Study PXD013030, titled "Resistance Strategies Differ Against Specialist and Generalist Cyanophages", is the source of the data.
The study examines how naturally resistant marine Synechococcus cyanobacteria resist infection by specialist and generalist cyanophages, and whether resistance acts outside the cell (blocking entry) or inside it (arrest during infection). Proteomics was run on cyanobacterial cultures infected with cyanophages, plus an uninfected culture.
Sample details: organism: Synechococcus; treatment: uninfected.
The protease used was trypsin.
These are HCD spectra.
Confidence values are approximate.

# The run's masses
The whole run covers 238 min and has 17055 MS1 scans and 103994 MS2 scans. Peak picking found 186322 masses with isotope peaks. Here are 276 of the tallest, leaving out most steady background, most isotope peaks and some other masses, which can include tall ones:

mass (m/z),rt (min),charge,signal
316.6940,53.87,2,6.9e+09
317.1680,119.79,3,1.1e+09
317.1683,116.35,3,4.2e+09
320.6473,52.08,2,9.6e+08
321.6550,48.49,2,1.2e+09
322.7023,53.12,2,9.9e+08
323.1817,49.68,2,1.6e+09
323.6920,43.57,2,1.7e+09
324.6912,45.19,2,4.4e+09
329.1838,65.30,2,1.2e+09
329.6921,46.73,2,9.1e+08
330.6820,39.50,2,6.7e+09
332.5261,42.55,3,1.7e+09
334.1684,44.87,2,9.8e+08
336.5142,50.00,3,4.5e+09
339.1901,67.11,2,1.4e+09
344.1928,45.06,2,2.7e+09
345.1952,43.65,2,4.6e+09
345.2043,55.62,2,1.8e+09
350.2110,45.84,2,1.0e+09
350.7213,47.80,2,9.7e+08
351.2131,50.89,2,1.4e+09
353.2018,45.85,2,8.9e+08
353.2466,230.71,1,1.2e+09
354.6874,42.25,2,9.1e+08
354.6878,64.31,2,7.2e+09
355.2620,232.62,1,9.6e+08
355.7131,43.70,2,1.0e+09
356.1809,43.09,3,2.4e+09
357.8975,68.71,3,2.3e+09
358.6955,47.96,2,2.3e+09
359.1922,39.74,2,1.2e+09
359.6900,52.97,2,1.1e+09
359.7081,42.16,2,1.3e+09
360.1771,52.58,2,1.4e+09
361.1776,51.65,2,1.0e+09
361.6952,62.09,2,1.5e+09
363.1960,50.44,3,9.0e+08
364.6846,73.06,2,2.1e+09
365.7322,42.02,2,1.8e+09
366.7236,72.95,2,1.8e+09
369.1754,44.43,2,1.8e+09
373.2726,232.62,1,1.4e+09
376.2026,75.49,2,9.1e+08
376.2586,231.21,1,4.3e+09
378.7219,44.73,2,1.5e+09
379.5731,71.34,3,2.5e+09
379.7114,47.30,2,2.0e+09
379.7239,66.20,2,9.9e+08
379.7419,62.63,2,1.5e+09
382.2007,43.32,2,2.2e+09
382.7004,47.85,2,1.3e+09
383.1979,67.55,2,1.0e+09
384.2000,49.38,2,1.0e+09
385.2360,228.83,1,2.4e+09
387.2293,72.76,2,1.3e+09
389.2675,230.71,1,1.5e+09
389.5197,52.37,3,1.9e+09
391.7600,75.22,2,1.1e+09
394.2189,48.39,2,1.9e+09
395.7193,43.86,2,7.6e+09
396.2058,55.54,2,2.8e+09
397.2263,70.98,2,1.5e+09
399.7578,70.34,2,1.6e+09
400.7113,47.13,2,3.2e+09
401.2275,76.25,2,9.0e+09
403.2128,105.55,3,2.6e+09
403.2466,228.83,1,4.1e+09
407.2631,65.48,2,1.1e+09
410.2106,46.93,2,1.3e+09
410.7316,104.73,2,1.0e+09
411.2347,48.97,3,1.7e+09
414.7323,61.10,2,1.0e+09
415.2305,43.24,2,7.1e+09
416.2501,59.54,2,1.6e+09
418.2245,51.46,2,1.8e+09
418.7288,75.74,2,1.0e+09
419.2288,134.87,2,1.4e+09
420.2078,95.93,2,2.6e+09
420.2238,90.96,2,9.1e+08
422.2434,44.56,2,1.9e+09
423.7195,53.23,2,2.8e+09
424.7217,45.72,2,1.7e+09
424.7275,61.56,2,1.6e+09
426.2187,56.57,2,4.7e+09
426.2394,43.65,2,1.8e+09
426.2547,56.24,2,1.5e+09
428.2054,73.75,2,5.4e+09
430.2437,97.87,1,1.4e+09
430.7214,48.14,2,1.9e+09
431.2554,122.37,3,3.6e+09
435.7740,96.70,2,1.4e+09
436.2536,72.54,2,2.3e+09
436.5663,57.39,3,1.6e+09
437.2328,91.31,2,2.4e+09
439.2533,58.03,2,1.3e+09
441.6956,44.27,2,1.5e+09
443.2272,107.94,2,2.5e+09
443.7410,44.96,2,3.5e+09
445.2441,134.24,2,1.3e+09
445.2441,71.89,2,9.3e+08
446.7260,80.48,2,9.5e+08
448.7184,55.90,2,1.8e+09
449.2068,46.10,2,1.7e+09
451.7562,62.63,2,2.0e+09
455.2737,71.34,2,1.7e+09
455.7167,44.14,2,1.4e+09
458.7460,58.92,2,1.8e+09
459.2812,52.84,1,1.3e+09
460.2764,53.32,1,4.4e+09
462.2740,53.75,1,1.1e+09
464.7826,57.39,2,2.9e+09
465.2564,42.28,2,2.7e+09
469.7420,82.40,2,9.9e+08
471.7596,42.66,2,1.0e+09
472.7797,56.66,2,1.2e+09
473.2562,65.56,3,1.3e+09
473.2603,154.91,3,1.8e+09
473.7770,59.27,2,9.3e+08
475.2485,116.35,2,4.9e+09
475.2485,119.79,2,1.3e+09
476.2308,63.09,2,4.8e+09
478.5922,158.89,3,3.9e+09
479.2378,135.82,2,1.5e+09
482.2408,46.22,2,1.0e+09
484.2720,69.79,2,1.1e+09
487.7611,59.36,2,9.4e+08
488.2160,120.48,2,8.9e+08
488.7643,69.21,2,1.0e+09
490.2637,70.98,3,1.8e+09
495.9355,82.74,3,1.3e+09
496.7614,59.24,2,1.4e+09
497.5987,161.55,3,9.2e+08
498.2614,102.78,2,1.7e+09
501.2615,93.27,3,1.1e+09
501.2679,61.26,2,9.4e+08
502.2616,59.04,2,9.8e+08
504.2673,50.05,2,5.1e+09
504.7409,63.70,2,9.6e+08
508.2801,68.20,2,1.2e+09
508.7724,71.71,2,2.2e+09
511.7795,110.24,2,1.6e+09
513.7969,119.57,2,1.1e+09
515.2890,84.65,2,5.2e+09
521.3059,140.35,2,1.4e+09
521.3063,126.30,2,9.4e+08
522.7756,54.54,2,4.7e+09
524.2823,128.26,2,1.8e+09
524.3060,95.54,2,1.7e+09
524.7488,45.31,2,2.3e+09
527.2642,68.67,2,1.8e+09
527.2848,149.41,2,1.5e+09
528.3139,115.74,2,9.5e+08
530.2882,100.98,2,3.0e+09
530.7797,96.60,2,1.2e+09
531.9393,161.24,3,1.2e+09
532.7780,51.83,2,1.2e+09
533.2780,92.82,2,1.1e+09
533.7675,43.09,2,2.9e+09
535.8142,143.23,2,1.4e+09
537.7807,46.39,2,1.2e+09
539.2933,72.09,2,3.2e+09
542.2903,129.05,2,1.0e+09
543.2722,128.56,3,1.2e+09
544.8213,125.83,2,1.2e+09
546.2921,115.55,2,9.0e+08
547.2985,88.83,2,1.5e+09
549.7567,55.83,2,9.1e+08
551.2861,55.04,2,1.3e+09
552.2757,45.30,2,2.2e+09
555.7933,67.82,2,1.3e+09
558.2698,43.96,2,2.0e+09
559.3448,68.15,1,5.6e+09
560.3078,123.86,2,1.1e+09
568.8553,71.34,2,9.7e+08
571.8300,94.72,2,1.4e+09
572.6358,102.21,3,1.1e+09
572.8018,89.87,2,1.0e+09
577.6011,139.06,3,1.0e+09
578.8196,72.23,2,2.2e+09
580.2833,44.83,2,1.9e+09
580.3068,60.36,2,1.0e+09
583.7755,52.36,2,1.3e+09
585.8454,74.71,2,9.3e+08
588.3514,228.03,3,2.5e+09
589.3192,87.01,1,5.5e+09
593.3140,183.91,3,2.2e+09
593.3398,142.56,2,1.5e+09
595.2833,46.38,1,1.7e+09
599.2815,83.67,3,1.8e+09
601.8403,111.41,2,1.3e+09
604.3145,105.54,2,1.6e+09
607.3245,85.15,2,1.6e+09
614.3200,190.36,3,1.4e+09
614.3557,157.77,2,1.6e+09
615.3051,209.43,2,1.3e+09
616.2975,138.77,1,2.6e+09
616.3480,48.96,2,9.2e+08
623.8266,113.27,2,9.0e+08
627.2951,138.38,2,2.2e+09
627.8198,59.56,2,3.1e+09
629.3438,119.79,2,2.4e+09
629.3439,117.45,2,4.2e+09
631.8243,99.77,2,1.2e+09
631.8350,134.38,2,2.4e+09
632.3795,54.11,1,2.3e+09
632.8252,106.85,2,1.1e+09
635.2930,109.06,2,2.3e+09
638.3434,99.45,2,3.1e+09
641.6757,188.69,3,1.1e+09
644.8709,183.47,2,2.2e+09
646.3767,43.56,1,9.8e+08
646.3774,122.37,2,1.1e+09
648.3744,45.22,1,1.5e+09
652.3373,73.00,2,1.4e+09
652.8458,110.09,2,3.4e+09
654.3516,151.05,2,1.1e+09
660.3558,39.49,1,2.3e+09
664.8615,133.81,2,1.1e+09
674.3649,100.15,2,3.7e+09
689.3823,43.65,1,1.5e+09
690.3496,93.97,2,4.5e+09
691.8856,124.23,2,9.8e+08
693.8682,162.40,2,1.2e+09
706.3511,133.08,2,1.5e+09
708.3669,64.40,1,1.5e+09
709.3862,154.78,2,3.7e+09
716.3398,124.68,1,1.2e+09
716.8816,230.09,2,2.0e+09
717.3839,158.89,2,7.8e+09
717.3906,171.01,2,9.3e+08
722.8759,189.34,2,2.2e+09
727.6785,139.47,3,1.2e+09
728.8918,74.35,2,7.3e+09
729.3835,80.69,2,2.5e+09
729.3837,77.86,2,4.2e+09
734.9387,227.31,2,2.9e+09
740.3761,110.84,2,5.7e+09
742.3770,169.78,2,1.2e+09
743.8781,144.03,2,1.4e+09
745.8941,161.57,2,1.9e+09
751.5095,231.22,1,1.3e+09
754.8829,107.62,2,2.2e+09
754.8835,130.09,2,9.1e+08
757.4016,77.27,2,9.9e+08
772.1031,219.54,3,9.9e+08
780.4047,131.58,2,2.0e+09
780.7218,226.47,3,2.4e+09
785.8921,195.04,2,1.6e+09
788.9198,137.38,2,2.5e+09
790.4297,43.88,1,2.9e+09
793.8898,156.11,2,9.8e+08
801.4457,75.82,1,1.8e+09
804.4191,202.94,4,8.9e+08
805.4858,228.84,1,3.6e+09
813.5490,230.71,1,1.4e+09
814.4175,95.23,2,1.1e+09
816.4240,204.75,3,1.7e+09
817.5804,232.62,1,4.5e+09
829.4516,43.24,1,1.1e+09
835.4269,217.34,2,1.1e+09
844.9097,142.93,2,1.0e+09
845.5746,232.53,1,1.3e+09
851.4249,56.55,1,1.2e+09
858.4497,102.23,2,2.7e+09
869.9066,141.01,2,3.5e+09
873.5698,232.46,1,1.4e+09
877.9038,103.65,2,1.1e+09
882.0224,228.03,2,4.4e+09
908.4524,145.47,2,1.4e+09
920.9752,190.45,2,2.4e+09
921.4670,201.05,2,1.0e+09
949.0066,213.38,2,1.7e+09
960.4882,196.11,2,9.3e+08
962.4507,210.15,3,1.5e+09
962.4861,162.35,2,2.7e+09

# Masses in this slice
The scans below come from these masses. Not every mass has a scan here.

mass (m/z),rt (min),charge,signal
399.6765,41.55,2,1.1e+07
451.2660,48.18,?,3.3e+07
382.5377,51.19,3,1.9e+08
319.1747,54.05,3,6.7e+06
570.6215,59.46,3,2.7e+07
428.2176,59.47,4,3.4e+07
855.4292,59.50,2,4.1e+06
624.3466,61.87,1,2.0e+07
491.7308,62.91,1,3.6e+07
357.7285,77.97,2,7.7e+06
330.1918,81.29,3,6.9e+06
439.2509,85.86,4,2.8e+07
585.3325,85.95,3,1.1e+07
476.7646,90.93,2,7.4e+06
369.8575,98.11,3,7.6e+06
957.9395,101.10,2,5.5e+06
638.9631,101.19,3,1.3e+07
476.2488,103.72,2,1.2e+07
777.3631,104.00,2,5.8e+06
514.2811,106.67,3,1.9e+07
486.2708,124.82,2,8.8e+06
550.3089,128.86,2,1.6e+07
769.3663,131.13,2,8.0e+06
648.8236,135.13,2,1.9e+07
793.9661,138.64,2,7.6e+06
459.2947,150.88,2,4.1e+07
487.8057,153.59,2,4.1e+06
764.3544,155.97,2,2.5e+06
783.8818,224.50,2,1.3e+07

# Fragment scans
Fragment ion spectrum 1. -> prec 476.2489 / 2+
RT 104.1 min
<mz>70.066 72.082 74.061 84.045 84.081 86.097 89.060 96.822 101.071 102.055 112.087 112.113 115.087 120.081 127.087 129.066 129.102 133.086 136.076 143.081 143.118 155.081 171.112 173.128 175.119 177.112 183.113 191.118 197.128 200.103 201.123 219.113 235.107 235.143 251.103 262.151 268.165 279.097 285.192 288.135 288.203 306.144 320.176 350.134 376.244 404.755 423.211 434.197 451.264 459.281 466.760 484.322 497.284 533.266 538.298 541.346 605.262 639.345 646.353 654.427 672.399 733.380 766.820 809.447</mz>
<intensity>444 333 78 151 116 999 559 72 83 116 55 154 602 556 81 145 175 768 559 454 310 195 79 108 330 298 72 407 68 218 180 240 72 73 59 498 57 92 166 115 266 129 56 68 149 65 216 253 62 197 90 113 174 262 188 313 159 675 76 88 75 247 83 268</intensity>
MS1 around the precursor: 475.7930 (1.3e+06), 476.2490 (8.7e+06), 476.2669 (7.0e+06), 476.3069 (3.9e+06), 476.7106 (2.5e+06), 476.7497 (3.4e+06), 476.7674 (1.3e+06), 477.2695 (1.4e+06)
Annotation:
immonium V: 72.082
immonium L/I: 86.097
immonium R-17: 112.087
immonium F: 120.081
y1: 175.119
a2: 191.118
b2: 219.113
y2: 262.151
b3-18: 288.135
b3: 306.144
y4: 434.197
y5: 533.266
y6: 646.353
y7: 733.380
ID: AFSLVGN[Deamidated]SR, probability 99%

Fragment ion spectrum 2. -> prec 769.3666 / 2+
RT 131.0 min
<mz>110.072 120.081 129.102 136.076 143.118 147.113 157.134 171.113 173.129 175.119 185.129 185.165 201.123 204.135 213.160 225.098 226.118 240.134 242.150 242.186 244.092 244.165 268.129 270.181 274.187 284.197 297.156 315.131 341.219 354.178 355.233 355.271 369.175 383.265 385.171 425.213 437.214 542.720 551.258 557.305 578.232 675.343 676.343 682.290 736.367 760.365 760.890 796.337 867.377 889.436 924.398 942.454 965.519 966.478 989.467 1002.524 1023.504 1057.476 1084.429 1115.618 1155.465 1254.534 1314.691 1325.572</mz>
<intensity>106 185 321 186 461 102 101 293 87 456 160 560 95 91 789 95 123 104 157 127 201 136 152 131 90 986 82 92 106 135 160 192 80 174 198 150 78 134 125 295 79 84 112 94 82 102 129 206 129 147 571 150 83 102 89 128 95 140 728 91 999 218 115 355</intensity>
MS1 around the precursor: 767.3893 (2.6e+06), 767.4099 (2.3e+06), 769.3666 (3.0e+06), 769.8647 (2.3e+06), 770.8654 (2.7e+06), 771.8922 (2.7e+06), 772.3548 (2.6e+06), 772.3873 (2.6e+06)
Annotation:
immonium F: 120.081
int(VA-28): 143.118
int(VA): 171.113
y1: 175.119
a2: 185.165
b2: 213.160
int(AVA): 242.150
int(VAV): 270.181
b3: 284.197
int(VAVA): 341.219
a4: 355.271
b4: 383.265
y3: 437.214
y9^2+: 542.720
y4: 551.258
y10^2+: 578.232
p-18^2+: 760.365
y6: 796.337
y7: 867.377
y8: 924.398
y9: 1084.429
y10: 1155.465
y11: 1254.534
y12: 1325.572
ID: LVAVAC[Carbamidomethyl]GANMNFDR, probability 99%

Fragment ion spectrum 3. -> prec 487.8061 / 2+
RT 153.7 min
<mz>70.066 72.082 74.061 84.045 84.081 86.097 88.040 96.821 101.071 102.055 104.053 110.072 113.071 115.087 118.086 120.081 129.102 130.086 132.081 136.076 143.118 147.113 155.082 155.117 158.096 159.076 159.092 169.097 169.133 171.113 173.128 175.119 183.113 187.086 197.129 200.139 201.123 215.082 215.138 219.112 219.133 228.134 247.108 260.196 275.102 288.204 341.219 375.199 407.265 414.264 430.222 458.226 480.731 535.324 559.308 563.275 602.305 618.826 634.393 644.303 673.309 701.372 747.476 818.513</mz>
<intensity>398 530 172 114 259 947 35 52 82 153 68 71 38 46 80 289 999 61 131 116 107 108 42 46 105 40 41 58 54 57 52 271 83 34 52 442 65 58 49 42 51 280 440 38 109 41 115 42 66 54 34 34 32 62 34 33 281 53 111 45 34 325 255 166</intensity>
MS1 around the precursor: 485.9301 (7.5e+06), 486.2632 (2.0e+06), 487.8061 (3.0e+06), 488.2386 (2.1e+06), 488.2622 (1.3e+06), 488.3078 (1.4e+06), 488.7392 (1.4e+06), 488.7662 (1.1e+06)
Annotation:
immonium V: 72.082
immonium Q-17: 84.045
immonium K-17: 84.081
immonium L/I: 86.097
immonium Q: 101.071
immonium F: 120.081
a1: 129.102
y1-17: 130.086
y1: 147.113
a2: 200.139
b2: 228.134
y2: 260.196
b3: 341.219
y3: 407.265
y4: 535.324
y5: 634.393
y6: 747.476
y7: 818.513
ID: [Carbamidomethyl]-VAIVQFIK, probability 85%

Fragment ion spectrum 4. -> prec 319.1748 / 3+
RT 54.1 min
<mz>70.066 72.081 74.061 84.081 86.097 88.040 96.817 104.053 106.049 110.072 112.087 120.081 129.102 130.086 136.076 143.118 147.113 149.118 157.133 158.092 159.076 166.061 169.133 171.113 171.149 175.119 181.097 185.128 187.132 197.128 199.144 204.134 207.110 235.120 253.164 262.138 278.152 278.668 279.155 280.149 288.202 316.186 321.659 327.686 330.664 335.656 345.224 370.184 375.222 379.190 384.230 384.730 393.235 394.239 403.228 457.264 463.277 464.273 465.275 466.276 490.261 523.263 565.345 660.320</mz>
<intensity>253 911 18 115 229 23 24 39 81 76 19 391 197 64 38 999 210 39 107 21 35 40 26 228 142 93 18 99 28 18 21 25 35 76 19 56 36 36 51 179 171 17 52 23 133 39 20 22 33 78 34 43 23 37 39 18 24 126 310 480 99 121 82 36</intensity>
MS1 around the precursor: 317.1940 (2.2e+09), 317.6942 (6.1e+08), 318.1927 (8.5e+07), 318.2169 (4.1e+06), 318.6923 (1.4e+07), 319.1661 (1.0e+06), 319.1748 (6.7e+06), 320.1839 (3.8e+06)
Annotation:
immonium P: 70.066
immonium V: 72.081
immonium H: 110.072
immonium R-17: 112.087
immonium F: 120.081
y1-17: 158.092
a2: 171.149
y1: 175.119
b2: 199.144
y5-18^2+: 321.659
y5^2+: 330.664
y6-18^2+: 370.184
y6^2+: 379.190
y4: 523.263
y5: 660.320
ID: VVPHSFNR, probability 55%

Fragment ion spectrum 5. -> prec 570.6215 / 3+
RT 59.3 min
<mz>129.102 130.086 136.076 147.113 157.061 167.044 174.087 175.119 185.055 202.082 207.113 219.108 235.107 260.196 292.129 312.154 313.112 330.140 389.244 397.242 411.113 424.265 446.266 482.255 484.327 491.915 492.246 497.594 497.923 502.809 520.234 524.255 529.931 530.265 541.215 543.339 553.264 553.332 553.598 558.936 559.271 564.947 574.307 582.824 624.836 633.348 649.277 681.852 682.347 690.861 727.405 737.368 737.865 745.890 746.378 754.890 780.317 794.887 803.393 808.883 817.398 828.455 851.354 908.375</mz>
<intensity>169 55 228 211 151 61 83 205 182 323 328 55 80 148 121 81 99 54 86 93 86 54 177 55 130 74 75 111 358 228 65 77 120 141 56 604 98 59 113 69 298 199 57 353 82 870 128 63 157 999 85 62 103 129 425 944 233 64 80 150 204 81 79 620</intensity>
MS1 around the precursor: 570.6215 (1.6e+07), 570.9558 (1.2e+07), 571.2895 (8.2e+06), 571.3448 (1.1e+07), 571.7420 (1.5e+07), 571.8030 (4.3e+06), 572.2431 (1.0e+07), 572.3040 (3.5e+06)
Annotation:
a2: 174.087
y1: 175.119
b2-17: 185.055
b2: 202.082
b3-17: 313.112
b3: 330.140
y6^2+: 389.244
y7^2+: 446.266
y4: 484.327
y8^2+: 502.809
p-17^3+: 564.947
y9-17^2+: 574.307
y9^2+: 582.824
y10-17^2+: 624.836
y10^2+: 633.348
y11-18^2+: 681.852
y11-17^2+: 682.347
y11^2+: 690.861
y12-18^2+: 745.890
y12-17^2+: 746.378
y12^2+: 754.890
y13-17^2+: 803.393
ID: SNQDTC[Carbamidomethyl]LNHRPIVR, probability 99%

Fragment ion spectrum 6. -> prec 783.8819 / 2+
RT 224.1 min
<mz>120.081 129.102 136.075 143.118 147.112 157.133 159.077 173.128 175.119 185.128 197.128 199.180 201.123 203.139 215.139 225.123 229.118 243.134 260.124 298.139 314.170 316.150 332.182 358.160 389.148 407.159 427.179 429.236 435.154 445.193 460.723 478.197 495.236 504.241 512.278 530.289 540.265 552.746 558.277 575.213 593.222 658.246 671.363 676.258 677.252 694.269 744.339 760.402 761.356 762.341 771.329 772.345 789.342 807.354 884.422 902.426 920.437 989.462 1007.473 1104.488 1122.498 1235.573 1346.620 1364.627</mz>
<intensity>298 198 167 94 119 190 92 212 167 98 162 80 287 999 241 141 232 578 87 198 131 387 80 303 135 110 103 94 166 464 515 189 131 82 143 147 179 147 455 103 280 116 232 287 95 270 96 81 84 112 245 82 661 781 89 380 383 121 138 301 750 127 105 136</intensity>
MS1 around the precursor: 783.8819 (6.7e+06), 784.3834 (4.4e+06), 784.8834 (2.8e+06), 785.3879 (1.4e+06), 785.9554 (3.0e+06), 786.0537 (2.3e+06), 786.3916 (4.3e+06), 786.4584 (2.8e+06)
Annotation:
b2: 159.077
int(LS-28): 173.128
y2-18: 185.128
int(TI-18): 197.128
int(LS): 201.123
y2: 203.139
int(TI): 215.139
int(LE-18): 225.123
int(DL): 229.118
int(LE): 243.134
b3: 260.124
int(LSD-18): 298.139
y3-18: 314.170
int(LSD): 316.150
y3: 332.182
int(DLE): 358.160
b4-18: 389.148
b4: 407.159
int(ILSD): 429.236
int(TM[Oxidation]AD): 435.154
int(SDLE): 445.193
b5: 478.197
b6-18: 575.213
b6: 593.222
b7-18: 676.258
b7: 694.269
y7: 760.402
b8-18: 789.342
b8: 807.354
b9-18: 902.426
b9: 920.437
b10-18: 989.462
b10: 1007.473
b11-18: 1104.488
b11: 1122.498
b12: 1235.573
b13-18: 1346.620
b13: 1364.627
ID: SATM[Oxidation]ADTILSDLELA, probability 99%

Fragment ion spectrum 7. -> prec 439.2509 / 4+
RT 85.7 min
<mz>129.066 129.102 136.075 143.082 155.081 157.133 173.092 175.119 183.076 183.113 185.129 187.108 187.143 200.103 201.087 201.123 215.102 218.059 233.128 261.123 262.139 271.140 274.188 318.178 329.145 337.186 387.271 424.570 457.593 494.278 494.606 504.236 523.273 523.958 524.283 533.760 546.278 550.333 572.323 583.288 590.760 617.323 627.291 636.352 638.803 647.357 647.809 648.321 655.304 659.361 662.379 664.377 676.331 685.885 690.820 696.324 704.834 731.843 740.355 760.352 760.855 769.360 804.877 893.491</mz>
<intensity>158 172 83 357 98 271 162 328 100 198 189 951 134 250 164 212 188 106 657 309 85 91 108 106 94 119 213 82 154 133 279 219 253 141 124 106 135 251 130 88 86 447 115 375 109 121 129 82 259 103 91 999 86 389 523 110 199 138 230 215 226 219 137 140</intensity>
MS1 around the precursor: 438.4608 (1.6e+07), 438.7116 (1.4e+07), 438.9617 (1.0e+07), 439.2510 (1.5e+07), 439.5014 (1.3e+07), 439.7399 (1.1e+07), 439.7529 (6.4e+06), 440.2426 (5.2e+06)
Annotation:
a2: 157.133
y1: 175.119
b2: 185.129
y5^2+: 262.139
y12^3+: 424.570
y13^3+: 457.593
y5: 523.273
y15^3+: 523.958
y10^2+: 572.323
y12^2+: 636.352
y13^2+: 685.885
y8: 893.491
ID: LAAQVGAHLLEKPHGGR, probability 90%
Probable second peptide in the scan: DVNYIVR [z=2] - b2 215.102, y2 274.188, b3 329.145, y3 387.271, y4 550.333, y5 664.377

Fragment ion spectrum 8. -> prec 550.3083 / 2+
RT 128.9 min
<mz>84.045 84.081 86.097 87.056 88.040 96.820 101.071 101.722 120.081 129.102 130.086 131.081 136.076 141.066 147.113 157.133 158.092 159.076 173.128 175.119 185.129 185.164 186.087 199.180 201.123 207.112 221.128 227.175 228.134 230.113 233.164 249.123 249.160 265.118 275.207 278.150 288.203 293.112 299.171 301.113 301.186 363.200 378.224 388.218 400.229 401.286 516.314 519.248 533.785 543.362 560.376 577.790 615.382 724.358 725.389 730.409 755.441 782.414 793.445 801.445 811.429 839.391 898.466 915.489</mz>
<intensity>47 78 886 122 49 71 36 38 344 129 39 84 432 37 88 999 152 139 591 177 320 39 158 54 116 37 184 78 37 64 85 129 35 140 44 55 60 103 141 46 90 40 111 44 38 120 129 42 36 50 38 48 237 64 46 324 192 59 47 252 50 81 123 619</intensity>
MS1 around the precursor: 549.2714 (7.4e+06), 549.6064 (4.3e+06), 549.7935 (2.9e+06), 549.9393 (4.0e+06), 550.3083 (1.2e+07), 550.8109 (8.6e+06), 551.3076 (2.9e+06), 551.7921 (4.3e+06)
Annotation:
immonium L/I: 86.097
immonium N: 87.056
immonium D: 88.040
a2: 157.133
y1-17: 158.092
y1: 175.119
b2: 185.129
int(NA): 186.087
int(LI-28): 199.180
int(LI): 227.175
int(IN): 228.134
y2: 288.203
b3: 299.171
int(NAD): 301.113
y3: 401.286
y4: 516.314
y5: 615.382
y6: 730.409
y7: 801.445
y8-17: 898.466
y8: 915.489
ID: AINADVDLIR, probability 99%

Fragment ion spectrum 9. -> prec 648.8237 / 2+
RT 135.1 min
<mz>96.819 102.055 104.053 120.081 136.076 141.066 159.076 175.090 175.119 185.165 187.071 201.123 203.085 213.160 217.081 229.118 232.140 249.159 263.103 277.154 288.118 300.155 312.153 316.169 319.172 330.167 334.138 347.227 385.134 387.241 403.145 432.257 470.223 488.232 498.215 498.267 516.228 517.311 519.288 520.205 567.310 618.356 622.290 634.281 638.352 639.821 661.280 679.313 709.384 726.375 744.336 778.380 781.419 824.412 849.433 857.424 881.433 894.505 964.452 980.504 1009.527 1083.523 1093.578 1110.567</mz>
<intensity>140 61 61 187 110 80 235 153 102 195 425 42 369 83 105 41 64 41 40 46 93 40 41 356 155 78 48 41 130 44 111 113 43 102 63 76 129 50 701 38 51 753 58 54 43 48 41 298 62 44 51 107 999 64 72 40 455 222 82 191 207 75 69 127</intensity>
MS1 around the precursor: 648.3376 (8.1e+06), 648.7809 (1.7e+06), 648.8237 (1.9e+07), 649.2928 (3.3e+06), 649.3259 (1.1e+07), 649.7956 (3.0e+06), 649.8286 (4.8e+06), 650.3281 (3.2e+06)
Annotation:
immonium E: 102.055
immonium Y: 136.076
a2: 159.076
y1: 175.119
b2: 187.071
int(SL): 201.123
int(TD): 217.081
int(DL): 229.118
y2: 232.140
int(LY-28): 249.159
int(LY): 277.154
b3: 288.118
int(TDL-18): 312.153
y3: 319.172
int(TDL): 330.167
b4-18: 385.134
b4: 403.145
y4: 432.257
a5: 488.232
b5-18: 498.215
b5: 516.228
y5: 519.288
y6: 618.356
p-18^2+: 639.821
b6-18: 661.280
y7: 781.419
y8: 894.505
y9: 1009.527
y10: 1110.567
ID: GETDLYVSLSGR, probability 99%
Probable second peptide in the scan: MALVGDAAGYVTK [z=2] - b2 203.085, b3 316.169, y3 347.227, y5 567.310, y6 638.352, y7 709.384, y8 824.412, y9 881.433, y10 980.504

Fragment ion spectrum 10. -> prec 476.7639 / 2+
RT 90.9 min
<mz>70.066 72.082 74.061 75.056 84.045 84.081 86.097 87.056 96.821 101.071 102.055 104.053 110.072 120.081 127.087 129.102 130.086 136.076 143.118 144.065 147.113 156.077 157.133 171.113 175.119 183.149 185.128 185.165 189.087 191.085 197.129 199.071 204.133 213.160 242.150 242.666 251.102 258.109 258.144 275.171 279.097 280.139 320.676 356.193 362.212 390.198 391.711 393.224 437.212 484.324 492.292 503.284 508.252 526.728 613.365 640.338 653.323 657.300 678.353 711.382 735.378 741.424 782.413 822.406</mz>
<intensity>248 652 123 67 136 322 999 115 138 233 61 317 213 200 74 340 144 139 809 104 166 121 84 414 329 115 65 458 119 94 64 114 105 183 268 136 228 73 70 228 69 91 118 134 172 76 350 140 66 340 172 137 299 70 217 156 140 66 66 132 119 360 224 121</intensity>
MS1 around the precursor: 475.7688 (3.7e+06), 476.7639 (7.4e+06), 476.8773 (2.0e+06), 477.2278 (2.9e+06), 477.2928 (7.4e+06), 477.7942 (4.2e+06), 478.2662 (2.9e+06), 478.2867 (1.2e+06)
Annotation:
immonium Q-17: 84.045
immonium K-17: 84.081
immonium L/I: 86.097
a1: 101.071
immonium H: 110.072
y1-18: 129.102
y1-17: 130.086
y1: 147.113
b2: 242.150
int(AHA): 280.139
y6^2+: 320.676
y7^2+: 356.193
int(LAHA): 393.224
y5: 503.284
y6: 640.338
y7: 711.382
ID: QLAHAIGDK, probability 95%

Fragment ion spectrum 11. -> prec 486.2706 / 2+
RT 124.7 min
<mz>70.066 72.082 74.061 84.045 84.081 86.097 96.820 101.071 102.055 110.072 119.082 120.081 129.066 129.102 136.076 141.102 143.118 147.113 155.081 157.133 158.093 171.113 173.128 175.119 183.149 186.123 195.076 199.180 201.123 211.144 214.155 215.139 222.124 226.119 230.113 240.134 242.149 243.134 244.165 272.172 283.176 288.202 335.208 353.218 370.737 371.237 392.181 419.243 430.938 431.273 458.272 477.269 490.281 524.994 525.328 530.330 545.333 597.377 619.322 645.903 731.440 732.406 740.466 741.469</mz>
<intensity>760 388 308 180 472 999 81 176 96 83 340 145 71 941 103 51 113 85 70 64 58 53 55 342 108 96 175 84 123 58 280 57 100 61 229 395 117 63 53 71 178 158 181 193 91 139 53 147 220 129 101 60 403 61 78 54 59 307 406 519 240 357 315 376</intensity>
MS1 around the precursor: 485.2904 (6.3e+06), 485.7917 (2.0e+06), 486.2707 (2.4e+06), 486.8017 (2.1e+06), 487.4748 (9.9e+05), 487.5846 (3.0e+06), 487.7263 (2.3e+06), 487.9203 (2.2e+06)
Annotation:
a1: 84.045
immonium K-17: 84.081
immonium L/I: 86.097
immonium Q: 101.071
immonium E: 102.055
y1-17: 158.093
y1: 175.119
b2-18: 222.124
b2: 240.134
y2: 288.202
b3-18: 335.208
b3: 353.218
y3: 419.243
p-18^2+: 477.269
y4: 490.281
y5: 619.322
y6: 732.406
ID: [Gln->pyro-Glu]-QKLEAMLR, probability 99%

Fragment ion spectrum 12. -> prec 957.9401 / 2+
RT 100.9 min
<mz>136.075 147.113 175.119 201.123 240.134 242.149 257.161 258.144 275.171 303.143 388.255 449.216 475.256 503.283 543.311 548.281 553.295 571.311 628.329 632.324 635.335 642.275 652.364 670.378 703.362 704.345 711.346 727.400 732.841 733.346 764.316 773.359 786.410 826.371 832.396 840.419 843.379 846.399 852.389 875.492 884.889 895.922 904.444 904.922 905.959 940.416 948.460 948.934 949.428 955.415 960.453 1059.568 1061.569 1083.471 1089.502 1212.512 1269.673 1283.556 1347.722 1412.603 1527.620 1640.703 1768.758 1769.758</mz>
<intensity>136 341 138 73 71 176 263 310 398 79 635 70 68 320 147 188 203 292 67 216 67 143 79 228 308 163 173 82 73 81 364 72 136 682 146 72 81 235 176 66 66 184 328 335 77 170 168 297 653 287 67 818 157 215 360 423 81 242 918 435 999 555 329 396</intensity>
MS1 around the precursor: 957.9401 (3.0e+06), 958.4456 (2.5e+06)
Annotation:
immonium Y: 136.075
y1: 147.113
int(LQ): 242.149
y2-18: 257.161
y2-17: 258.144
y2: 275.171
b2-17: 303.143
y3: 388.255
b3: 449.216
y4: 503.283
b4: 548.281
y5: 632.324
b10^2+: 642.275
y6: 703.362
b5: 711.346
b12^2+: 764.316
b6: 826.371
y7: 832.396
b14^2+: 884.889
p-18^2+: 948.934
p-17^2+: 949.428
b7: 955.415
y8: 960.453
b8: 1083.471
y9: 1089.502
b9: 1212.512
b10: 1283.556
b11: 1412.603
b12: 1527.620
b13: 1640.703
b14: 1768.758
b14 M+1: 1769.758
ID: YREVYDEQEAEDLQK, probability 99%

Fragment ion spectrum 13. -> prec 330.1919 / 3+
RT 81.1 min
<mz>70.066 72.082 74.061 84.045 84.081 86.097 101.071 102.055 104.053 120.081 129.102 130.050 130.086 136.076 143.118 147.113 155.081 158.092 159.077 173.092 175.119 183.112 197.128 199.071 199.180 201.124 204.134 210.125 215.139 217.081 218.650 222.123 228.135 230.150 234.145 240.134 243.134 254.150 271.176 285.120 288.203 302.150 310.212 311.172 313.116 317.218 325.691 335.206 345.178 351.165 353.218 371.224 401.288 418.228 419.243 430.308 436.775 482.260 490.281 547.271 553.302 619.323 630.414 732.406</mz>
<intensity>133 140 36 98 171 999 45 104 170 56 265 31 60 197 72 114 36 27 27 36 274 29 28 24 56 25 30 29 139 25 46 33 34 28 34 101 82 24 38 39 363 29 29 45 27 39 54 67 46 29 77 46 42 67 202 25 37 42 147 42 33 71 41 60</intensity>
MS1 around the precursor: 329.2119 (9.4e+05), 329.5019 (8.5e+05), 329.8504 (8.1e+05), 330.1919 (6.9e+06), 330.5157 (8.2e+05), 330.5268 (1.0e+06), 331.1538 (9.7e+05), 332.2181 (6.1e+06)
Relative to scan 11, the neutral mass is about 17.03 Da heavier. The peaks in common include that scan's y1, y2, y3, y4, y5 and y6.
Annotation:
immonium E-18: 84.045
immonium K-17: 84.081
immonium L/I: 86.097
a1: 101.071
immonium E: 102.055
immonium M: 104.053
y1-17: 158.092
y1: 175.119
y3^2+: 210.125
int(LE-28): 215.139
b2-17: 240.134
int(LE): 243.134
y2-17: 271.176
y2: 288.203
b3-17: 353.218
y3: 419.243
b4-17: 482.260
y4: 490.281
b5-17: 553.302
y5: 619.323
y6: 732.406
ID: QKLEAMLR, probability 99%

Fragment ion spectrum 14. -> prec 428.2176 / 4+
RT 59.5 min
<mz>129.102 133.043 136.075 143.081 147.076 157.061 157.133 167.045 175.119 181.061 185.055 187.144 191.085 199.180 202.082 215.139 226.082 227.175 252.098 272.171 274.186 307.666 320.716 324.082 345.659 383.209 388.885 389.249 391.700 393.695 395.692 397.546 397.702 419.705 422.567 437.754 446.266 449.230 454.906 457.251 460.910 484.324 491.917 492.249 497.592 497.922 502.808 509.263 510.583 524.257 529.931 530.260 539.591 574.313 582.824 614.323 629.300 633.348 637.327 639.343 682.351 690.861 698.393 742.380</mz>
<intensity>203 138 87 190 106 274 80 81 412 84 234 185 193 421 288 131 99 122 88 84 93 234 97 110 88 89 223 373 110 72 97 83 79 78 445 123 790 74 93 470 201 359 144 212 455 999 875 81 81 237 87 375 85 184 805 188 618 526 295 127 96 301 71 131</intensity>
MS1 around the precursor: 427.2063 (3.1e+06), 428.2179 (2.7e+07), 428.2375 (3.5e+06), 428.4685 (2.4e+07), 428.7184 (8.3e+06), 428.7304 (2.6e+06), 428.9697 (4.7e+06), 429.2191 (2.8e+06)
Same neutral mass as scan 5, in a different charge state and at about the same time. Recurring here: scan 5's y1, y4, y6^2+, y7^2+, y8^2+, y9^2+, y10^2+ and y11^2+.
Annotation:
immonium C(cam): 133.043
y1: 175.119
b2-17: 185.055
b2: 202.082
y2: 274.186
y5^2+: 320.716
y9^3+: 388.885
y6^2+: 389.249
y10^3+: 422.567
y7-17^2+: 437.754
y7^2+: 446.266
y11^3+: 460.910
y4: 484.324
y8^2+: 502.808
y9-17^2+: 574.313
y9^2+: 582.824
y10^2+: 633.348
y11-17^2+: 682.351
y11^2+: 690.861
ID: SNQDTC[Carbamidomethyl]LNHRPIVR, probability 99%

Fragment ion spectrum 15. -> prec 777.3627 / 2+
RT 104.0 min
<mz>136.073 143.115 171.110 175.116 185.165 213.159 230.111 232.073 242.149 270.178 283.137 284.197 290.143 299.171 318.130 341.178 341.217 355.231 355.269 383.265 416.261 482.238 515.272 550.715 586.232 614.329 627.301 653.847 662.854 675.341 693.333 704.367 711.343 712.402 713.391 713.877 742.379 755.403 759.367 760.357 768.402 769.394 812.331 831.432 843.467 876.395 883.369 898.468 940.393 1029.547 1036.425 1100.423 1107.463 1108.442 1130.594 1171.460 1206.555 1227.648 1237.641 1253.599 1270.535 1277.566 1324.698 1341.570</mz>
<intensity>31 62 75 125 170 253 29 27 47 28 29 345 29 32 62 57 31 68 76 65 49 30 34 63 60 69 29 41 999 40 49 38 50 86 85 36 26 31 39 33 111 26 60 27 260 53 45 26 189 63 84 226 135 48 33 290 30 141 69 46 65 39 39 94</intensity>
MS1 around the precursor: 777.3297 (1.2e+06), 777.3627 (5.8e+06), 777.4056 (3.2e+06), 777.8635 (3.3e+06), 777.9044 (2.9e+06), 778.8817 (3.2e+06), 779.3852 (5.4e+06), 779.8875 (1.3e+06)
Against scan 2, this peptide measures about 15.99 Da heavier. Shared peaks include that scan's b2, b3, b4 and y1. Moved by the same mass, divided by the ion's charge: that scan's y6 to 812.331, y7 to 883.369, y8 to 940.393, y9 to 1100.423, y9^2+ to 550.715.
Annotation:
y1: 175.116
a2: 185.165
b2: 213.159
int(AVA): 242.149
int(VAV): 270.178
b3: 284.197
y2: 290.143
int(VAVA): 341.217
a4: 355.269
b4: 383.265
y9^2+: 550.715
y10^2+: 586.232
b6: 614.329
y6: 812.331
y8-64: 876.395
y7: 883.369
y8: 940.393
y9-64: 1036.425
y9: 1100.423
y10-64: 1107.463
y10: 1171.460
y11: 1270.535
y12-64: 1277.566
y12: 1341.570
ID: LVAVAC[Carbamidomethyl]GANM[Oxidation]NFDR, probability 99%

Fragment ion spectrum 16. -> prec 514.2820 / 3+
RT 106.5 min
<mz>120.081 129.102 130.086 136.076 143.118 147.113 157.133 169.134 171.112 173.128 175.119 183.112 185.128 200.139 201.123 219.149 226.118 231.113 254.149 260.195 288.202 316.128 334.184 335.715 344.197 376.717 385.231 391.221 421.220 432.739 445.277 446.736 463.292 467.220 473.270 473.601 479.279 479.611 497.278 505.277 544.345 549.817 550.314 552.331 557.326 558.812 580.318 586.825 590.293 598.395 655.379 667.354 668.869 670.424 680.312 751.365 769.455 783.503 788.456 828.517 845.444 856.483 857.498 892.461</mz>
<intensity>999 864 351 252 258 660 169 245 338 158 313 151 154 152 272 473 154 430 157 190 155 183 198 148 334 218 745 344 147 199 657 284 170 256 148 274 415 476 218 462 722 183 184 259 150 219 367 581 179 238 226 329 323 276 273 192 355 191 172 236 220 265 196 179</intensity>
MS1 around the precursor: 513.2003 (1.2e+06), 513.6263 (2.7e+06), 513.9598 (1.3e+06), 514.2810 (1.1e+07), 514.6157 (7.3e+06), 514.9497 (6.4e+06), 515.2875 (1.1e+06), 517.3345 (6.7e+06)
Annotation: nothing assigned
ID: no confident match

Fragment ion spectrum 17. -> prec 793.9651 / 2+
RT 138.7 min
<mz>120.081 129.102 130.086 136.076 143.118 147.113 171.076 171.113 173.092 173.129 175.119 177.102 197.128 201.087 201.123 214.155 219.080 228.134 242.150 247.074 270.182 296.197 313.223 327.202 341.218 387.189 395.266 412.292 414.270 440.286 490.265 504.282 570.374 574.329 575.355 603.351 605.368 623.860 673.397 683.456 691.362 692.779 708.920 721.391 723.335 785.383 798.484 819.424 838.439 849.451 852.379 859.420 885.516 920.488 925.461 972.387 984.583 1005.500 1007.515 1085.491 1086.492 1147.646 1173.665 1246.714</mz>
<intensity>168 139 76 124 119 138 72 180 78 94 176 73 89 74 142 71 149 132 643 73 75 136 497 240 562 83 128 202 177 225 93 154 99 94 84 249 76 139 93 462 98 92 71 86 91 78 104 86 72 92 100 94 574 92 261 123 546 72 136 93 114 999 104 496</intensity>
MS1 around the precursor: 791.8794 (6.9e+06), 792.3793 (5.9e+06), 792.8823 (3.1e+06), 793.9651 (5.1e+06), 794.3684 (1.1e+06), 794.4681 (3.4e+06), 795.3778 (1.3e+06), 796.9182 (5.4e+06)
Annotation:
y1-18: 129.102
y1-17: 130.086
immonium Y: 136.076
a2: 143.118
y1: 147.113
b2: 171.113
a3: 214.155
int(GAV): 228.134
b3: 242.150
int(AVV): 270.182
a4: 313.223
int(GAVV): 327.202
b4: 341.218
a5: 412.292
y4: 414.270
b5: 440.286
y5: 570.374
y10^2+: 574.329
a6: 575.355
b6: 603.351
y11^2+: 623.860
y12^2+: 673.397
y6: 683.456
y13^2+: 708.920
y7: 798.484
y8: 885.516
y9: 984.583
y10: 1147.646
b11: 1173.665
y11: 1246.714
ID: LGAVVYVSDIRPAVK, probability 99%

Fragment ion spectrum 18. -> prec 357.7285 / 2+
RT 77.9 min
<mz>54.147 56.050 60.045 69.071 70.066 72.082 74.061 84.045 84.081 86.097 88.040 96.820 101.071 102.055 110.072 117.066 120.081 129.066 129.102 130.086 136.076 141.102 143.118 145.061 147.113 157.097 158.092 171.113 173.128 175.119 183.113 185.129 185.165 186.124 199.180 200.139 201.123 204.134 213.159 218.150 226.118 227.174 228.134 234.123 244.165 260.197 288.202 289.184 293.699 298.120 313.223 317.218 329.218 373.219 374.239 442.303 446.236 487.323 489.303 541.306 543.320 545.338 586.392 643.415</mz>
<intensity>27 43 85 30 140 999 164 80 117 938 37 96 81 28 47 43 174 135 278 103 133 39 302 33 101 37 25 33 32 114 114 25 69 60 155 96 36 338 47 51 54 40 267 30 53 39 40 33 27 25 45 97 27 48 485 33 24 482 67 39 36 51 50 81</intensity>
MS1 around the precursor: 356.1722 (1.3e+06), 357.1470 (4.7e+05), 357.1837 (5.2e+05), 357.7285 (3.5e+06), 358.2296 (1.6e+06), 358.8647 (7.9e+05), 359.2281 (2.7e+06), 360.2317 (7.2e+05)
Annotation:
immonium K-17: 84.081
immonium L/I: 86.097
y1-18: 129.102
y1-17: 130.086
a2: 143.118
y1: 147.113
b2: 171.113
a3: 200.139
b3: 228.134
y4^2+: 244.165
y6^2+: 329.218
y3: 374.239
y4: 487.323
ID: GIGLINK, probability 85%

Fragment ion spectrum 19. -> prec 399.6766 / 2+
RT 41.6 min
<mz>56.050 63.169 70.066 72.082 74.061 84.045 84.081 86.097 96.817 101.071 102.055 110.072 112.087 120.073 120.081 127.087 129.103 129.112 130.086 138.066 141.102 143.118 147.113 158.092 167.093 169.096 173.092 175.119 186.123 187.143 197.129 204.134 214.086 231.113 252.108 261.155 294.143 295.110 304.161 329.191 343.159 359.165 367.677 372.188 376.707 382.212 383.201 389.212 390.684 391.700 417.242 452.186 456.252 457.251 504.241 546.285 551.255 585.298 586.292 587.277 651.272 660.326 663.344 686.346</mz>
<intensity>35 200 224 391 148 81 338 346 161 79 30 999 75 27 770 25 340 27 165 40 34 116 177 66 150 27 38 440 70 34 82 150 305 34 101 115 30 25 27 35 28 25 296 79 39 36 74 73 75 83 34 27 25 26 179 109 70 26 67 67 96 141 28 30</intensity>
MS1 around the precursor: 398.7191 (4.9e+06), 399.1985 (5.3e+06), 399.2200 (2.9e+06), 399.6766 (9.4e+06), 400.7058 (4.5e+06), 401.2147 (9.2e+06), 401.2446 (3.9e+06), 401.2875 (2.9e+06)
Annotation:
immonium Q-17: 84.045
immonium K-17: 84.081
immonium Q: 101.071
immonium F: 120.081
y1-18: 129.103
y1-17: 130.086
y1: 147.113
y2-18: 186.123
y2: 204.134
b2-64: 231.113
y3: 261.155
b2: 295.110
p-64^2+: 367.677
y4-17: 372.188
y4: 389.212
y5: 504.241
y6-64: 587.277
y6: 651.272
ID: FM[Oxidation]DQGGK, probability 99%

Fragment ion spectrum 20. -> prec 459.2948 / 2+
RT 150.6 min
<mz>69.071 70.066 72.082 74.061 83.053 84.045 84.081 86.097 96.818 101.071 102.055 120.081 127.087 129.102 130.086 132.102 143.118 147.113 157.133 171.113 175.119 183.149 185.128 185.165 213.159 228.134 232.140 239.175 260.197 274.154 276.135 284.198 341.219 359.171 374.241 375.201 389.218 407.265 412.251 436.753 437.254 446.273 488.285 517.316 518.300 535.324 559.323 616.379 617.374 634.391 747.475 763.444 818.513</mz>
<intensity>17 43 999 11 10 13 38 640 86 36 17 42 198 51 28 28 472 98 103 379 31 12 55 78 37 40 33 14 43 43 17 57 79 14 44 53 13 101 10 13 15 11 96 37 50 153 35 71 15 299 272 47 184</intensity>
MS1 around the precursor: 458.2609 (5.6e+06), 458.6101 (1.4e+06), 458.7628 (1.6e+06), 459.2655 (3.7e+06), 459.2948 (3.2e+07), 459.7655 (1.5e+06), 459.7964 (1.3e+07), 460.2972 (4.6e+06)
Relative to scan 3, the neutral mass is about 57.02 Da lighter. The peaks in common include scan 3's y1, y2, y3, y4, y5, y6 and y7. Moved by the same mass: that scan's b2 to 171.113, b3 to 284.198.
Annotation:
immonium V: 72.082
immonium Q-17: 84.045
immonium K-17: 84.081
immonium L/I: 86.097
immonium Q: 101.071
immonium F: 120.081
y1-18: 129.102
y1-17: 130.086
a2: 143.118
y1: 147.113
int(AI-28): 157.133
b2: 171.113
int(AI): 185.128
int(IV-28): 185.165
int(IV): 213.159
int(VQ): 228.134
y2: 260.197
int(QF): 276.135
b3: 284.198
int(IVQ): 341.219
y6^2+: 374.241
int(VQF): 375.201
int(QFI): 389.218
y3: 407.265
int(IVQF): 488.285
y4-18: 517.316
y4-17: 518.300
y4: 535.324
y5: 634.391
y6: 747.475
y7: 818.513
ID: VAIVQFIK, probability 99%

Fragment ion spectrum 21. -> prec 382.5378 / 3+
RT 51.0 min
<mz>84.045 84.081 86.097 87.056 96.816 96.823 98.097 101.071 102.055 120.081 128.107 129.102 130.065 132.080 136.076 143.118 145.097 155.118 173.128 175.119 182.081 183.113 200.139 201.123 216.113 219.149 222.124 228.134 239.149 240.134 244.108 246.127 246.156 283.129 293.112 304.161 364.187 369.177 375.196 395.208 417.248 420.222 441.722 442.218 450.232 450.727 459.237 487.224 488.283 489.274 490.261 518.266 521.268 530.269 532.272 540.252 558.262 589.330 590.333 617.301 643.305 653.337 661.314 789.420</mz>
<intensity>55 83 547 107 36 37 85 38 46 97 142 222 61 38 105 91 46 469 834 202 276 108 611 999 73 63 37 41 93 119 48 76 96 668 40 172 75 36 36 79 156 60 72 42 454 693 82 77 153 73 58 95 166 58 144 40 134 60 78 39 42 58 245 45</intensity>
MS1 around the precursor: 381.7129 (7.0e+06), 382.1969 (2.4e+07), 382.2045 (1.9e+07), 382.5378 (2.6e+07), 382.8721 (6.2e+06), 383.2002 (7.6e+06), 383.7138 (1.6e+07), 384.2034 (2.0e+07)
Annotation:
immonium E-18: 84.045
immonium L/I: 86.097
immonium N: 87.056
immonium E: 102.055
y1: 175.119
y2: 246.156
y3: 375.196
b8-17^2+: 441.722
b8^2+: 450.232
b4: 487.224
y4: 488.283
a5: 530.269
b5-18: 540.252
b5: 558.262
ID: RESNAVLEAR selected as M+1, probability 90%

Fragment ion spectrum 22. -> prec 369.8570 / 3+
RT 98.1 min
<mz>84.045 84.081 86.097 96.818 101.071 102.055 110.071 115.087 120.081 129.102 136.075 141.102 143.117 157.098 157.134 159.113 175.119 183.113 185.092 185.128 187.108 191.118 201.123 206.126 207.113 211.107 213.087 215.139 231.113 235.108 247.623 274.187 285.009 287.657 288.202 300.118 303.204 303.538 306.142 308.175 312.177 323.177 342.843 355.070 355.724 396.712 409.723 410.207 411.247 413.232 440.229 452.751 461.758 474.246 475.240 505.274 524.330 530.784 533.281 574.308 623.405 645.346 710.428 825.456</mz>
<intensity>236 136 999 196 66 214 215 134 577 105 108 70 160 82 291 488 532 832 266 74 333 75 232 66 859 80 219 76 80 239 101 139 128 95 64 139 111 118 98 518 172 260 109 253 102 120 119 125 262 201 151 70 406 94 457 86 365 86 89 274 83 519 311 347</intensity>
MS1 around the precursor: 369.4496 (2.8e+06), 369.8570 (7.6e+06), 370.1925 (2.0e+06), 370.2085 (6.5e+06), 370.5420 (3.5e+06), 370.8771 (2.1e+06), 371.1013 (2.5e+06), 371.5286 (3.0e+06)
Annotation:
immonium E-18: 84.045
a1: 102.055
immonium H: 110.071
immonium F: 120.081
immonium Y: 136.075
y1: 175.119
a2: 201.123
b2-18: 211.107
y4^2+: 287.657
int(SFA): 306.142
y2: 312.177
y5^2+: 323.177
y6^2+: 396.712
y7^2+: 440.229
y3: 475.240
y4: 574.308
y5: 645.346
ID: EVSFAVYHR, probability 99%

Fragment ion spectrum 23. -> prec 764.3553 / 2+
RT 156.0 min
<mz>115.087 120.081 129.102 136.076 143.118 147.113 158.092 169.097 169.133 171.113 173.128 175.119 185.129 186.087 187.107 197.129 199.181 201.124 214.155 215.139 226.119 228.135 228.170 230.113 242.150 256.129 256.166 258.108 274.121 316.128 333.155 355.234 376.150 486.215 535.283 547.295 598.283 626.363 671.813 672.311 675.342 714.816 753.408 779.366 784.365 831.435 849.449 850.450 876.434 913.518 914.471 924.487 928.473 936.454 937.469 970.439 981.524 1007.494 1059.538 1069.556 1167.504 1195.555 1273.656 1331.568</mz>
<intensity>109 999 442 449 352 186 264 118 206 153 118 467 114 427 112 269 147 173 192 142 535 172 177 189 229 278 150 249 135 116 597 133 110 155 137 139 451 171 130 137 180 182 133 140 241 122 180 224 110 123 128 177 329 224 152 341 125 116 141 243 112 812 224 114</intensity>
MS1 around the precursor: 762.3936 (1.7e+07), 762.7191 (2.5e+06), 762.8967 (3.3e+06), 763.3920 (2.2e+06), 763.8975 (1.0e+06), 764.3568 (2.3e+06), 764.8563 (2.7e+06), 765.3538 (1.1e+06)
Annotation:
immonium F: 120.081
y1-18: 129.102
immonium Y: 136.076
y1: 147.113
a2: 158.092
b2: 186.087
b3-17: 316.128
b3: 333.155
y10^2+: 598.283
y11^2+: 671.813
y11^2+ M+1: 672.311
y7: 784.365
y8: 970.439
y10: 1195.555
ID: NAFPQWGAYC[Carbamidomethyl]VSK, probability 90%

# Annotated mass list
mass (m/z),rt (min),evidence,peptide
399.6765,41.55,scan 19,FM[Oxidation]DQGGK
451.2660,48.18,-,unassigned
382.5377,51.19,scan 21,RESNAVLEAR selected as M+1
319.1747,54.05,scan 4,VVPHSFNR (uncertain)
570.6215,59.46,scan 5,SNQDTC[Carbamidomethyl]LNHRPIVR
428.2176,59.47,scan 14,SNQDTC[Carbamidomethyl]LNHRPIVR
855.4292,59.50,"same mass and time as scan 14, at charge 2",SNQDTC[Carbamidomethyl]LNHRPIVR
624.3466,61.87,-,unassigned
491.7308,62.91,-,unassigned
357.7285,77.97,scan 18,GIGLINK
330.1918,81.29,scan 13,QKLEAMLR
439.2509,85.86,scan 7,LAAQVGAHLLEKPHGGR
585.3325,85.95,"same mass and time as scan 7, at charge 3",LAAQVGAHLLEKPHGGR
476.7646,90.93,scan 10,QLAHAIGDK
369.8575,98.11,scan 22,EVSFAVYHR
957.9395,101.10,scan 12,YREVYDEQEAEDLQK
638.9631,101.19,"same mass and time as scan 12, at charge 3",YREVYDEQEAEDLQK
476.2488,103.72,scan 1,AFSLVGN[Deamidated]SR
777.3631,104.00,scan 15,LVAVAC[Carbamidomethyl]GANM[Oxidation]NFDR
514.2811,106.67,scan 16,unassigned
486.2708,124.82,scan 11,[Gln->pyro-Glu]-QKLEAMLR
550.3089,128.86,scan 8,AINADVDLIR
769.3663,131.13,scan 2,LVAVAC[Carbamidomethyl]GANMNFDR
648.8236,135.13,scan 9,GETDLYVSLSGR
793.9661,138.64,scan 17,LGAVVYVSDIRPAVK
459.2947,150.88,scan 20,VAIVQFIK
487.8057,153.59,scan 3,[Carbamidomethyl]-VAIVQFIK
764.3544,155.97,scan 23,NAFPQWGAYC[Carbamidomethyl]VSK
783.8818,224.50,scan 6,SATM[Oxidation]ADTILSDLELA